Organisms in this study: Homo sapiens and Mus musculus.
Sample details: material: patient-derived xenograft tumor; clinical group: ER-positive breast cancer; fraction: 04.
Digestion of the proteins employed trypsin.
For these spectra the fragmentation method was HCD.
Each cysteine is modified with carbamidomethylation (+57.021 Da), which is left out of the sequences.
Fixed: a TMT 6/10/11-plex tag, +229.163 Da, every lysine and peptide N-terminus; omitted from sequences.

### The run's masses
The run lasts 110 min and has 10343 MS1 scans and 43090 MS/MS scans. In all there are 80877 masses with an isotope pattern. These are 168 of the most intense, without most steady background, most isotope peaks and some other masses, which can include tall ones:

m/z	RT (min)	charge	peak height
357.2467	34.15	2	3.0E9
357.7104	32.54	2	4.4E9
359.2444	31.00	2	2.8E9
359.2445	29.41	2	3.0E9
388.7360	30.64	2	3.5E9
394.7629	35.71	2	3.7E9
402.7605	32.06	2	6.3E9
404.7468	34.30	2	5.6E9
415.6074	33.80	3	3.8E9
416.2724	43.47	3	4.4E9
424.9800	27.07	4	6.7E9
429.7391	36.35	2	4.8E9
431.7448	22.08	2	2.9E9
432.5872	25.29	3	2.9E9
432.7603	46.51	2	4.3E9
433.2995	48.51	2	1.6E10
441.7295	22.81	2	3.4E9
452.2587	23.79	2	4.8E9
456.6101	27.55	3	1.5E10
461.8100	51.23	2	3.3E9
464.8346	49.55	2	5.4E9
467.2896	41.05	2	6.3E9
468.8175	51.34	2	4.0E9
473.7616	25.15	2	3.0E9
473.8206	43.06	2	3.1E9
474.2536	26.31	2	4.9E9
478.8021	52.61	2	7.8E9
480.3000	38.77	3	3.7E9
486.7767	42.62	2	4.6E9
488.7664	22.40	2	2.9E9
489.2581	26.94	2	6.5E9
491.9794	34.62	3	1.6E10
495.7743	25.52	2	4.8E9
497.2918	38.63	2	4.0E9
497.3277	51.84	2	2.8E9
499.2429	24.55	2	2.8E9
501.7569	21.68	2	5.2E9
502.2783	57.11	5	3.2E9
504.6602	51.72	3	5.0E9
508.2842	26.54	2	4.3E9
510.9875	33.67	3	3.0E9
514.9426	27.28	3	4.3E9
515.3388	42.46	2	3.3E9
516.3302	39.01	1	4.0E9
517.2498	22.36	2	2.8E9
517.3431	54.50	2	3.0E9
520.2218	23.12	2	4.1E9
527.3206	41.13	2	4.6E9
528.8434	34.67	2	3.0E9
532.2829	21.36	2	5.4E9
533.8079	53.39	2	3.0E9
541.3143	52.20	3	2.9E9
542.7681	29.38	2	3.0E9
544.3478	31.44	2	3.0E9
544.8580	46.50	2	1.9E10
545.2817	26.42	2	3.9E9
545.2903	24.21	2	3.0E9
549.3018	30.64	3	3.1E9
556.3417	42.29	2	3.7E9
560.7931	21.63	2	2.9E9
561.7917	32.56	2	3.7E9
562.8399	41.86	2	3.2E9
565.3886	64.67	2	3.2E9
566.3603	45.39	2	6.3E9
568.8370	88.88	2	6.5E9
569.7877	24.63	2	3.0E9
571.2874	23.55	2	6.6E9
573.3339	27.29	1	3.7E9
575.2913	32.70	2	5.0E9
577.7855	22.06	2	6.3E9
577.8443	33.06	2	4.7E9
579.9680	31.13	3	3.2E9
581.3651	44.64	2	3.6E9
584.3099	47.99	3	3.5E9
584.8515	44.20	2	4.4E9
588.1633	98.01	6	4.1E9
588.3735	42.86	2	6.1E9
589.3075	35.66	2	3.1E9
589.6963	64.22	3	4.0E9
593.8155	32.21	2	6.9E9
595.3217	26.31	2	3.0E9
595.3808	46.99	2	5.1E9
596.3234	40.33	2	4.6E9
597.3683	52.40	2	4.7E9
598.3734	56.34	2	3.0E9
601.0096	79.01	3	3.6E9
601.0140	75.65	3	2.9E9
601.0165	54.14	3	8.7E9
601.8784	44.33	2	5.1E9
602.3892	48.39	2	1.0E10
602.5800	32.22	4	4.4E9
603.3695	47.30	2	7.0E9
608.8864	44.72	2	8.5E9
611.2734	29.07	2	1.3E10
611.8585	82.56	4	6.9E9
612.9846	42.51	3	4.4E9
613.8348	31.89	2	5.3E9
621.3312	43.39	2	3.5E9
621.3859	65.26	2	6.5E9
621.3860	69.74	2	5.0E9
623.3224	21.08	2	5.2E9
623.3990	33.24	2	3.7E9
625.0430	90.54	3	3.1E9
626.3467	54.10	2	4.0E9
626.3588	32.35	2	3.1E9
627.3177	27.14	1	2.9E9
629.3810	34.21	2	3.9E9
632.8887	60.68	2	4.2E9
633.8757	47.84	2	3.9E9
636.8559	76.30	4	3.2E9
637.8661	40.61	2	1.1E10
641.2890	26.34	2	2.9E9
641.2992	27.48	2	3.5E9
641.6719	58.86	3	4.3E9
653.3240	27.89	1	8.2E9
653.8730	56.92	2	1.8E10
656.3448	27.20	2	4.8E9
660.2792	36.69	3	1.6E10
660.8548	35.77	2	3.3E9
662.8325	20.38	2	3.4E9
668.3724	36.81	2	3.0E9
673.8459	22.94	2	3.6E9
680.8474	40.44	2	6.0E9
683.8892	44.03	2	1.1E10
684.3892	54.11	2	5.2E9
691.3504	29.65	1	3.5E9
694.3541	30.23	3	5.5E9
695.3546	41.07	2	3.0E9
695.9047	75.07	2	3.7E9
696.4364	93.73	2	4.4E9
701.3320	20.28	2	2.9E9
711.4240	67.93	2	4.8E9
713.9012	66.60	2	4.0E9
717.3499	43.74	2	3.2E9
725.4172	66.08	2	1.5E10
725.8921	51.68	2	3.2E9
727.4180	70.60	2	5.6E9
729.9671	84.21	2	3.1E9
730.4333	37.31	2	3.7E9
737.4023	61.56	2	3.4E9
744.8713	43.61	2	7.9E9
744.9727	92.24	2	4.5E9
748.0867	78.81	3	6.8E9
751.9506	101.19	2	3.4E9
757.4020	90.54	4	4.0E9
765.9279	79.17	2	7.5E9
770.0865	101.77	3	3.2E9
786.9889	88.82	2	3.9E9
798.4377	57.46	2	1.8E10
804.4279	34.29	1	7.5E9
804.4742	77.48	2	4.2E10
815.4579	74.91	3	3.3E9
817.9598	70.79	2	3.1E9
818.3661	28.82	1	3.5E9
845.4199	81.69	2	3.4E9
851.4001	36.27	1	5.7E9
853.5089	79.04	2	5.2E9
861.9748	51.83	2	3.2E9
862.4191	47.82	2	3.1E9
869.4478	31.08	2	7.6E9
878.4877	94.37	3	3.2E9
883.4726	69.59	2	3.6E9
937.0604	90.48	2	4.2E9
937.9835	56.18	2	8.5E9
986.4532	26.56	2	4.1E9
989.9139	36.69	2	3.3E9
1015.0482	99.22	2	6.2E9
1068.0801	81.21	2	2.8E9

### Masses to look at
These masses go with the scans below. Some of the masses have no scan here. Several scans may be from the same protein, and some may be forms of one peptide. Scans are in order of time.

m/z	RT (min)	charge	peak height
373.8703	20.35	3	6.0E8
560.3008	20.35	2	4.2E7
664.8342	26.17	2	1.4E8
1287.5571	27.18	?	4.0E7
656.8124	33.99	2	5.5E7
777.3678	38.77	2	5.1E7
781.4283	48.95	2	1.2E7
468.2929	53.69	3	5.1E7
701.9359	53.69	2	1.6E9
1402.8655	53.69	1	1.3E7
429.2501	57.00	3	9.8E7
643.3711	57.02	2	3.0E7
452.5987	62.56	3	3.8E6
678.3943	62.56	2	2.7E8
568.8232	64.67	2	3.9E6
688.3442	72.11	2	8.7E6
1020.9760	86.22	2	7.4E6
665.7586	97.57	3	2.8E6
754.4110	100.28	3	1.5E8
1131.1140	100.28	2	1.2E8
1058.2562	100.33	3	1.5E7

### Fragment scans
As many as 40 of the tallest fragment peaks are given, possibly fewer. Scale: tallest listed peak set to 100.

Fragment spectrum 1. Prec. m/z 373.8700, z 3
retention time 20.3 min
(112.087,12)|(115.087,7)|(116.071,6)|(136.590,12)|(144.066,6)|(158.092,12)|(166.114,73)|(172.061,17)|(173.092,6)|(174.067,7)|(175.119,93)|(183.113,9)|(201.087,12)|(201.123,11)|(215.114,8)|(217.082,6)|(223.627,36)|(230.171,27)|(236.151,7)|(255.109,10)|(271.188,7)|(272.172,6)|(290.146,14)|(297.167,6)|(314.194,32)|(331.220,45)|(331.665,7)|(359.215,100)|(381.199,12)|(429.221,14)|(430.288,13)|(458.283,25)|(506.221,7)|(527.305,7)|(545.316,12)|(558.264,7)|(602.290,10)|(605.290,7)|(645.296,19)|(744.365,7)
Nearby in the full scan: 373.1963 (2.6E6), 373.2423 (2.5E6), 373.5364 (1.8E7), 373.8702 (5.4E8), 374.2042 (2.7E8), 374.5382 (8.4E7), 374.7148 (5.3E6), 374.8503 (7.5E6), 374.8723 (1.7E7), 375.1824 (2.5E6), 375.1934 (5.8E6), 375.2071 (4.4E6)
Suggested sequence: EVSEDRR
Match confidence: 0.99
Not ruled out: n/a
Annotated peaks:
mz,ion
112.087,R-NH3 immonium
158.092,y1-NH3
166.114,y2++
175.119,y1
215.114,y3-NH3++
217.082,int. SE
223.627,y3++
230.171,cleaved tag
314.194,y2-NH3
331.220,y2
331.665,y5++
359.215,b1
381.199,y6++
429.221,y3-NH3
430.288,a2
458.283,b2
527.305,b3-H2O
545.316,b3
558.264,y4-NH3
645.296,y5-NH3
744.365,y6-NH3

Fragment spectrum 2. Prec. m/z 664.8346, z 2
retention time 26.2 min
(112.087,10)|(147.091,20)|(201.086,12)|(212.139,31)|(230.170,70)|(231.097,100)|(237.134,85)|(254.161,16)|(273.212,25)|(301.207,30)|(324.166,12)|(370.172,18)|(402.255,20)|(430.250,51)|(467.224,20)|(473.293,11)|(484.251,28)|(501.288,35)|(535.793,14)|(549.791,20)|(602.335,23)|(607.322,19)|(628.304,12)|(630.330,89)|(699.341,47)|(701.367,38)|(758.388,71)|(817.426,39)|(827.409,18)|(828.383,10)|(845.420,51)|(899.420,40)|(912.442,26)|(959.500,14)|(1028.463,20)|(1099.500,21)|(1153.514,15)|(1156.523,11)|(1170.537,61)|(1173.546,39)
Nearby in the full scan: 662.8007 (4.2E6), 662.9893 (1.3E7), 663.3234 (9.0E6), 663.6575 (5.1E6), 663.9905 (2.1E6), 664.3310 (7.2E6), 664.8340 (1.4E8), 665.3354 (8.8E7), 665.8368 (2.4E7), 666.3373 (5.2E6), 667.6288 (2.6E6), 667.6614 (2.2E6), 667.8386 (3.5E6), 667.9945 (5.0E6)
Suggested sequence: AEAEAGSPRPD
Match confidence: 0.99
Not ruled out: n/a
Annotated peaks:
mz,ion
112.087,R-NH3 immonium
201.086,int. EA
230.170,cleaved tag
231.097,y2
254.161,int. PR
273.212,a1
301.207,b1
370.172,y3-NH3
402.255,a2
430.250,b2
467.224,y4-NH3
473.293,a3
484.251,y4
501.288,b3
549.791,b9++
602.335,a4
628.304,y6
630.330,b4
699.341,y7
701.367,b5
758.388,b6
817.426,a7
827.409,b7-H2O
828.383,y8
845.420,b7
899.420,y9
1028.463,y10

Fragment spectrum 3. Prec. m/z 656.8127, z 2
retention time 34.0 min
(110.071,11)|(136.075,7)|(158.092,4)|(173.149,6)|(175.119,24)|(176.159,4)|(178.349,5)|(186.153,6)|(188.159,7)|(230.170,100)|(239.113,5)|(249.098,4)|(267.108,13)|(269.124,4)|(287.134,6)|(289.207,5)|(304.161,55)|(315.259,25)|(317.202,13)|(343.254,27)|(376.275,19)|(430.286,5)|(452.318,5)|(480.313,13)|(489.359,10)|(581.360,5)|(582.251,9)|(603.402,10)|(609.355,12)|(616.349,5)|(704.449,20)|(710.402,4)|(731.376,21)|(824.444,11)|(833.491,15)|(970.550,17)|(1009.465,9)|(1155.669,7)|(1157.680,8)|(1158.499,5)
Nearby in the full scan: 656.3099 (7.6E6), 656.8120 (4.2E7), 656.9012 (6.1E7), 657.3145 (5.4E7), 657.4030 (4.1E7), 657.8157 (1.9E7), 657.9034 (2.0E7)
Suggested sequence: SIGEDYDER
Match confidence: 0.99
Not ruled out: n/a
Annotated peaks:
mz,ion
136.075,Y immonium
158.092,y1-NH3
175.119,y1
230.170,cleaved tag
287.134,y2-NH3
289.207,a1
304.161,y2
317.202,b1
430.286,b2
582.251,y4
616.349,b4
731.376,b5
1009.465,b7

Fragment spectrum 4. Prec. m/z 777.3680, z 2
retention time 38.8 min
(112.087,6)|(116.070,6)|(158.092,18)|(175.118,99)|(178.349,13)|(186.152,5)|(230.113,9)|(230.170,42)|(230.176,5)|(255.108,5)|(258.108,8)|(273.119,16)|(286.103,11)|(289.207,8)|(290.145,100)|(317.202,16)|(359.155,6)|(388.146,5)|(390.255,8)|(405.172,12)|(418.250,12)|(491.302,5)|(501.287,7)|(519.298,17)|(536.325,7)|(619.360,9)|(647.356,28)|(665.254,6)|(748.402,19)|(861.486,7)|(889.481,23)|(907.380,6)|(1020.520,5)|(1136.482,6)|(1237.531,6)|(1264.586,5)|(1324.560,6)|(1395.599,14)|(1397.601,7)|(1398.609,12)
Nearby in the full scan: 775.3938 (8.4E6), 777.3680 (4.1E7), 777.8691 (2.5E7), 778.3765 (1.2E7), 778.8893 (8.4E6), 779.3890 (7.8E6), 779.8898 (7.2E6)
Suggested sequence: STTQELMEDDR
Match confidence: 0.99
Not ruled out: n/a
Annotated peaks:
mz,ion
112.087,R-NH3 immonium
158.092,y1-NH3
175.118,y1
230.113,int. TQ
230.170,cleaved tag
258.108,int. QE
273.119,y2-NH3
289.207,a1
290.145,y2
317.202,b1
359.155,int. TQE
388.146,y3-NH3
390.255,a2
405.172,y3
418.250,b2
491.302,a3
501.287,b3-H2O
519.298,b3
619.360,a4
647.356,b4
665.254,y5
861.486,a6
889.481,b6
907.380,y7
1020.520,b7
1136.482,y9
1237.531,y10
1264.586,b9

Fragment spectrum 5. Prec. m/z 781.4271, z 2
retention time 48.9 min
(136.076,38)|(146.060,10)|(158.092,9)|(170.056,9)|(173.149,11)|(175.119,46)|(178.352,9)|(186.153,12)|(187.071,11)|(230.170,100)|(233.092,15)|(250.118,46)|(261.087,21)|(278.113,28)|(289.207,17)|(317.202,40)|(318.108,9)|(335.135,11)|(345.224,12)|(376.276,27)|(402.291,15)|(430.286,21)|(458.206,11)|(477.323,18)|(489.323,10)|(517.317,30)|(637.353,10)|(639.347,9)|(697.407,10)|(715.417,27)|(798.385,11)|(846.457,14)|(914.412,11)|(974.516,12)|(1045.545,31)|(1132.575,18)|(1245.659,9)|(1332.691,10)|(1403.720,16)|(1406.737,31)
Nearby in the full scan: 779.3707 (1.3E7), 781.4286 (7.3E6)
Suggested sequence: SLSPTMQAGTIAR
Match confidence: 0.99
Not ruled out: n/a
Annotated peaks:
mz,ion
158.092,y1-NH3
175.119,y1
230.170,cleaved tag
289.207,a1
317.202,b1
402.291,a2
430.286,b2
458.206,int. PTMQ
489.323,a3
517.317,b3
697.407,b5-H2O
715.417,b5
846.457,b6
974.516,b7
1045.545,b8
1132.575,y11
1245.659,y12

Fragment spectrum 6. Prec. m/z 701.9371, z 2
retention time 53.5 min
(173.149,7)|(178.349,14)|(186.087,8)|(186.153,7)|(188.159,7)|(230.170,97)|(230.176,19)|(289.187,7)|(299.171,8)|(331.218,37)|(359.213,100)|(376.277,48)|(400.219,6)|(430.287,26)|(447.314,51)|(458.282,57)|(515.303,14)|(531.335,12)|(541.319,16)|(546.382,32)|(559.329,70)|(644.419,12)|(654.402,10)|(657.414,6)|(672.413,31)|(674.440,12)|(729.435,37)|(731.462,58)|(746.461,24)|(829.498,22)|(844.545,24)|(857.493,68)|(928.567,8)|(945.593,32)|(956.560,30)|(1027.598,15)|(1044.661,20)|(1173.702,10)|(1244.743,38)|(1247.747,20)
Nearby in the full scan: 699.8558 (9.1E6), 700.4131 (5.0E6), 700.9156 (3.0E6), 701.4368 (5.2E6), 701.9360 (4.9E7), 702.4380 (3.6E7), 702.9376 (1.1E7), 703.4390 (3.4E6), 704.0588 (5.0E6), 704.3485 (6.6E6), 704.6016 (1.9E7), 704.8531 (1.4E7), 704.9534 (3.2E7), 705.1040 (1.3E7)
Suggested sequence: EVTLGQVAK
Match confidence: 0.99
Not ruled out: n/a
Annotated peaks:
mz,ion
186.087,int. GQ
230.170,cleaved tag
299.171,int. LGQ
331.218,a1
359.213,b1
376.277,y1
400.219,int. TLGQ
430.287,a2
447.314,y2
458.282,b2
531.335,a3
541.319,b3-H2O
546.382,y3
559.329,b3
644.419,a4
654.402,b4-H2O
657.414,y4-NH3
672.413,b4
674.440,y4
729.435,b5
731.462,y5
829.498,a6
844.545,y6
857.493,b6
928.567,y7-NH3
945.593,y7
956.560,b7
1027.598,b8
1044.661,y8

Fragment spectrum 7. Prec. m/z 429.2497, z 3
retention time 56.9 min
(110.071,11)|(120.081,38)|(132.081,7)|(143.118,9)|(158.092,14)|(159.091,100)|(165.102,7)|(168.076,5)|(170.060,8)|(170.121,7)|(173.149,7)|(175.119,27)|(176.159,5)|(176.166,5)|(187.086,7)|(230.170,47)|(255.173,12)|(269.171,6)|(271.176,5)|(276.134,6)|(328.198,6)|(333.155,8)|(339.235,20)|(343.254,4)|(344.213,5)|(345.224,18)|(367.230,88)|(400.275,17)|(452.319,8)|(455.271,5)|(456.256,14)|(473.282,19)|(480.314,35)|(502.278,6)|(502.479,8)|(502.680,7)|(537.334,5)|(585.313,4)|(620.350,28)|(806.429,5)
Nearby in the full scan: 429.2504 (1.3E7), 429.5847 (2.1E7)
Suggested sequence: HLWFQGIR
Match confidence: 0.99
Not ruled out: n/a
Annotated peaks:
mz,ion
110.071,H immonium
120.081,F immonium
158.092,y1-NH3
159.091,W immonium
175.119,y1
230.170,cleaved tag
271.176,y2-NH3
276.134,int. FQ
328.198,y3-NH3
333.155,int. FQG
339.235,a1
345.224,y3
367.230,b1
452.319,a2
455.271,y4-H2O
456.256,y4-NH3
473.282,y4
480.314,b2
620.350,y5
806.429,y6

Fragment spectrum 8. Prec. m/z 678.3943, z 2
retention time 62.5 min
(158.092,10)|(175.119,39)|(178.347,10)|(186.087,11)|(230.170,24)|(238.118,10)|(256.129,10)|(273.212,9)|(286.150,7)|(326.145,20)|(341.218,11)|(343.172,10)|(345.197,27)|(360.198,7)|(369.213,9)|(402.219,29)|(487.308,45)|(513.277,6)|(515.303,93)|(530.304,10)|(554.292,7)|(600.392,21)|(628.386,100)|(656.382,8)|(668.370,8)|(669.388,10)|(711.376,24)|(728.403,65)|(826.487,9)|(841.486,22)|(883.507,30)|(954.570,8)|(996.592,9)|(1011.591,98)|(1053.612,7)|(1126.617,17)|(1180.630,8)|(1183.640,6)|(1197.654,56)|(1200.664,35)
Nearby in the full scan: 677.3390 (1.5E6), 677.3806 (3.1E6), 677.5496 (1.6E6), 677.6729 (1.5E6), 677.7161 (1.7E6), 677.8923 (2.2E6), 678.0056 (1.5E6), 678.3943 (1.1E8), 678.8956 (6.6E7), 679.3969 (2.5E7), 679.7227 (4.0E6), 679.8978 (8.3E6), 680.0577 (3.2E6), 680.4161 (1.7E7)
Suggested sequence: DGLLPTGLGQR
Match confidence: 0.99
Not ruled out: n/a
Annotated peaks:
mz,ion
158.092,y1-NH3
175.119,y1
186.087,int. GQ
230.170,cleaved tag
238.118,int. PTG-H2O
256.129,int. PTG
286.150,y2-NH3
343.172,y3-NH3
345.197,b1
360.198,y3
369.213,int. LPTG
402.219,b2
487.308,a3
513.277,y5-NH3
515.303,b3
530.304,y5
554.292,int. PTGLGQ
600.392,a4
628.386,b4
669.388,p-H2O++
711.376,y7-NH3
728.403,y7
826.487,b6
841.486,y8
883.507,b7
954.570,y9
996.592,b8
1011.591,y10
1053.612,b9

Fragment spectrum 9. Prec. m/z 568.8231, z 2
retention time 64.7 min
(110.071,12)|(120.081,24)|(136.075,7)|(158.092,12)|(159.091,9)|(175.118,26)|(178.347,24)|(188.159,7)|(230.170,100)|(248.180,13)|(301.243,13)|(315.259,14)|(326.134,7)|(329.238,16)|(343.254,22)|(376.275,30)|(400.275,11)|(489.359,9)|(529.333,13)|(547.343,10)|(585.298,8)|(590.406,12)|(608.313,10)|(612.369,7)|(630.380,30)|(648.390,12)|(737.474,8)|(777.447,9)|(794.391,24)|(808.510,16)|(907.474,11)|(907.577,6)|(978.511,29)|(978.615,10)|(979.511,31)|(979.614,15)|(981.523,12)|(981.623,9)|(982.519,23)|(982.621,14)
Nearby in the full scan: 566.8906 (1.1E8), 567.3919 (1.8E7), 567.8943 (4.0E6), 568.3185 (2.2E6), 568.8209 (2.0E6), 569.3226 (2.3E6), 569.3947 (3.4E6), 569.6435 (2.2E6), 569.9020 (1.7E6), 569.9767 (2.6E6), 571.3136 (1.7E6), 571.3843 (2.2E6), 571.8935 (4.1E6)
Suggested sequence: LWTFQGR
Match confidence: 0.98
Not ruled out: n/a
Annotated peaks:
mz,ion
120.081,F immonium
158.092,y1-NH3
159.091,W immonium
175.118,y1
230.170,cleaved tag
315.259,a1
343.254,b1
529.333,b2
608.313,y5
612.369,b3-H2O
630.380,b3
777.447,b4
794.391,y6

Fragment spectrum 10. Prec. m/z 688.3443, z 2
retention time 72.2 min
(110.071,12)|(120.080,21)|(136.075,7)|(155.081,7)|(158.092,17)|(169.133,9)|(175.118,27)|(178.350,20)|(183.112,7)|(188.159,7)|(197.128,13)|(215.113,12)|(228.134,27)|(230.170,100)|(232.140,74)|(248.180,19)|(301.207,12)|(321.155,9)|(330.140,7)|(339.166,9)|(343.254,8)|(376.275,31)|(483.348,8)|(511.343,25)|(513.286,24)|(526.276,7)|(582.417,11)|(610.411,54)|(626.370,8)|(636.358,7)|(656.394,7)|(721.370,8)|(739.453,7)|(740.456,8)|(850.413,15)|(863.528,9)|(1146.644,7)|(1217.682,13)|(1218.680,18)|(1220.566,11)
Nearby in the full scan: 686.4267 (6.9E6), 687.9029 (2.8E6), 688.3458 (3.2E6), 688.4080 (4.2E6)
Suggested sequence: ESFQEFFGR
Match confidence: 0.85
Not ruled out: AISSDM[+15.9949]FFGR (confidence 0.15)
Different peptides fit this precursor.
Annotated peaks, assuming the first:
mz,ion
120.080,F immonium
158.092,y1-NH3
175.118,y1
215.113,y2-NH3
230.170,cleaved tag
232.140,y2
526.276,y4
721.370,b4
850.413,b5

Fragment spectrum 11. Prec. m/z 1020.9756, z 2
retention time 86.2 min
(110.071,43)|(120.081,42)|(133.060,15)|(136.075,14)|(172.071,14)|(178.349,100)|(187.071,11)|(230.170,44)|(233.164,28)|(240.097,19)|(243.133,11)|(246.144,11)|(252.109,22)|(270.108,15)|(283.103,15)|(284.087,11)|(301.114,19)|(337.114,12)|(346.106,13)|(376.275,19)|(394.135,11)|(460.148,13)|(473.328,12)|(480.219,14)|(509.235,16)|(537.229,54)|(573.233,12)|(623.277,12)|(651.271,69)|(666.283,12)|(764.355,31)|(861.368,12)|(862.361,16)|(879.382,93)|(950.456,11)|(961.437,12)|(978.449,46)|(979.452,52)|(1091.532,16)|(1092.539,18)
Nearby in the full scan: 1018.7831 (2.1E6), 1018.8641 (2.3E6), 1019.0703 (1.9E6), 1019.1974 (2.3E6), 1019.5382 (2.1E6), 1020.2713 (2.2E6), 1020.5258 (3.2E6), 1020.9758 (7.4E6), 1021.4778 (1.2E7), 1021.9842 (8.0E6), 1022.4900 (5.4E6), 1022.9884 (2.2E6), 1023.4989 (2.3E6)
Suggested sequence: none found

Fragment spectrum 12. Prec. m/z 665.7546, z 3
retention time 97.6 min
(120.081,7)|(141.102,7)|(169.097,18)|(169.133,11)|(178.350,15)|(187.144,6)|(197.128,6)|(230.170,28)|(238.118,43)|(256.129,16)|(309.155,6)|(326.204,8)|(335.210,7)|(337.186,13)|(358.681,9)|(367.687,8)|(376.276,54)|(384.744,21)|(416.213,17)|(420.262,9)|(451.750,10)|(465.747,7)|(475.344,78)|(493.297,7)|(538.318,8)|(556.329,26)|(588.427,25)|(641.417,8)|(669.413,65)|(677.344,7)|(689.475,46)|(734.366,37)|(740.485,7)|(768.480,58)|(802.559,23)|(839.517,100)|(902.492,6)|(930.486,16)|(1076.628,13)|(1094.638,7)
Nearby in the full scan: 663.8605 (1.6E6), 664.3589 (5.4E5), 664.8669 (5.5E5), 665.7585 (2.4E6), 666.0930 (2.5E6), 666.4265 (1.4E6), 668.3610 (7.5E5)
Suggested sequence: GPATLVAPASVITIVK
Match confidence: 0.99
Not ruled out: n/a
Annotated peaks:
mz,ion
141.102,int. PA-CO
169.097,int. PA
230.170,cleaved tag
238.118,int. PAS-H2O
256.129,int. PAS
376.276,y1
475.344,y2
538.318,b4-H2O
556.329,b4
588.427,y3
641.417,a5
669.413,b5
689.475,y4
740.485,a6
768.480,b6
802.559,y5
839.517,b7
1076.628,b10-H2O
1094.638,b10

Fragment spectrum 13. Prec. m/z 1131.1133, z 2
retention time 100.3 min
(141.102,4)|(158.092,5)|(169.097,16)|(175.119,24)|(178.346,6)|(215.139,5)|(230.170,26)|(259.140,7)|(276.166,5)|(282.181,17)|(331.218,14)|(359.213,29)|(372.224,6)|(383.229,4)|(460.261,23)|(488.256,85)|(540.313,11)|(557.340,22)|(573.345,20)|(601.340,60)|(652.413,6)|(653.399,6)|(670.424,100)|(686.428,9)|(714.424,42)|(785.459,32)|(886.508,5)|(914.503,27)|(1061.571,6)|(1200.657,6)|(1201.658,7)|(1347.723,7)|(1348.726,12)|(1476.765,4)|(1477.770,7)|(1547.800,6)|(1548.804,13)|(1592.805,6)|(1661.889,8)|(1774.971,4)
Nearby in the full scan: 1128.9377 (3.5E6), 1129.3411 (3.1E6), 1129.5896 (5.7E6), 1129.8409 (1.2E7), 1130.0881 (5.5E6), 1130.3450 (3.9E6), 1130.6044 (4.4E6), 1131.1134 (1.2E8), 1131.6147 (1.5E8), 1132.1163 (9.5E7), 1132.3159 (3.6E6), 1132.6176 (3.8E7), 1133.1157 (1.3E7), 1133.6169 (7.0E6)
Suggested sequence: EELLAEFGSGTLDLPALTR
Match confidence: 0.99
Not ruled out: n/a
Annotated peaks:
mz,ion
141.102,int. PA-CO
158.092,y1-NH3
169.097,int. PA
175.119,y1
215.139,int. TL
230.170,cleaved tag
259.140,y2-NH3
276.166,y2
282.181,int. LPA
331.218,a1
359.213,b1
372.224,y3-NH3
383.229,int. PALT
460.261,a2
488.256,b2
540.313,y5-NH3
557.340,y5
573.345,a3
601.340,b3
652.413,y6-H2O
653.399,y6-NH3
670.424,y6
686.428,a4
714.424,b4
785.459,b5
886.508,a6
914.503,b6
1061.571,b7
1200.657,y12
1201.658,y12 iso1
1347.723,y13
1348.726,y13 iso1
1476.765,b12
1477.770,b12 iso1
1547.800,y15

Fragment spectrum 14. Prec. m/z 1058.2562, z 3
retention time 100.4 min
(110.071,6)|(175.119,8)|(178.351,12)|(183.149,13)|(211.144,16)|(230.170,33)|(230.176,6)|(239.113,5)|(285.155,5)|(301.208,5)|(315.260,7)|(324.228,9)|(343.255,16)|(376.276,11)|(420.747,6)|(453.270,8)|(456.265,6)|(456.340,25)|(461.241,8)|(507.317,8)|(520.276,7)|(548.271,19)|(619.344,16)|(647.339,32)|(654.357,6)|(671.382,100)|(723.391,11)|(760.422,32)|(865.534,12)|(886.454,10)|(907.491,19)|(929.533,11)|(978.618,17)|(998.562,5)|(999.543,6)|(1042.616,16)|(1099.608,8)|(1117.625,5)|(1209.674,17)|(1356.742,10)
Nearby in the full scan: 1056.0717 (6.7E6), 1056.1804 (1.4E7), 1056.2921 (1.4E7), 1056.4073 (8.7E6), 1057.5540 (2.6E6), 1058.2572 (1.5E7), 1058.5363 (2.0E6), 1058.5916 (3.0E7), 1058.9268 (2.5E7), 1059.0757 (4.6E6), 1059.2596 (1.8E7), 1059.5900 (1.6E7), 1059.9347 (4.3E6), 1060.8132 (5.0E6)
Suggested sequence: LLPM[+15.9949]GTALPLLEAQAATHTLVDPITGQR
Match confidence: 0.75
Not ruled out: LLP[+15.9949]MGTALPLLEAQAATHTLVDPITGQR (confidence 0.10)
Positional isomers that this scan does not fully resolve.
Annotated peaks, assuming the first:
mz,ion
110.071,H immonium
175.119,y1
230.170,cleaved tag
315.260,a1
324.228,int. LPL
343.255,b1
453.270,int. PLLE
456.340,b2
461.241,y4
654.357,y6-NH3
671.382,y6
865.534,b7-CH4SO
929.533,b7
978.618,b8-CH4SO
998.562,y9
1042.616,b8
1099.608,y10

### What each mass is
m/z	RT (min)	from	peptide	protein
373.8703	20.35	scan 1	EVSEDRR	EPPK1
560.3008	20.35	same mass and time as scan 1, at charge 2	EVSEDRR	EPPK1
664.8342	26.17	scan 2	AEAEAGSPRPD	EPPK1
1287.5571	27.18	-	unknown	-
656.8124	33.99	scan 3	SIGEDYDER	PHB1
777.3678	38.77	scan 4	STTQELMEDDR	EPPK1
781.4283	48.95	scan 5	SLSPTMQAGTIAR	DLAT
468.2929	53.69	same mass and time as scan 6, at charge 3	EVTLGQVAK	EPPK1
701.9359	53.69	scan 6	EVTLGQVAK	EPPK1
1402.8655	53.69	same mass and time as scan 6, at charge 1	EVTLGQVAK	EPPK1
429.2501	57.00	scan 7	HLWFQGIR	EPPK1
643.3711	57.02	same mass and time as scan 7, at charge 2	HLWFQGIR	EPPK1
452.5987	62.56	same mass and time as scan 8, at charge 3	DGLLPTGLGQR	EPPK1
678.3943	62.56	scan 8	DGLLPTGLGQR	EPPK1
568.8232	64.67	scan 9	LWTFQGR	EIF3B
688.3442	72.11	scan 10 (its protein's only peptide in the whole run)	ESFQEFFGR	Saa2 (rests on one peptide)
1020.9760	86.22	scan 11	unknown	-
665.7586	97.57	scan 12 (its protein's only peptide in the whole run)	GPATLVAPASVITIVK	MAFF (rests on one peptide)
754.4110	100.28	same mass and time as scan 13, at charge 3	EELLAEFGSGTLDLPALTR	EPPK1
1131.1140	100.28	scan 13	EELLAEFGSGTLDLPALTR	EPPK1
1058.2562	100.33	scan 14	LLPM[+15.9949]GTALPLLEAQAATHTLVDPITGQR (site uncertain)	EPPK1

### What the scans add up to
- Scans 1, 2, 4, 6, 7, 8, 13 and 14: 8 peptides of Epiplakin (EPPK1, P58107, Homo sapiens). These scans cover residues 309-336, 858-866, 1268-1278, 2171-2178, 2205-2215, 2462-2468, 2502-2512 and 2551-2569 of its 5088 residues.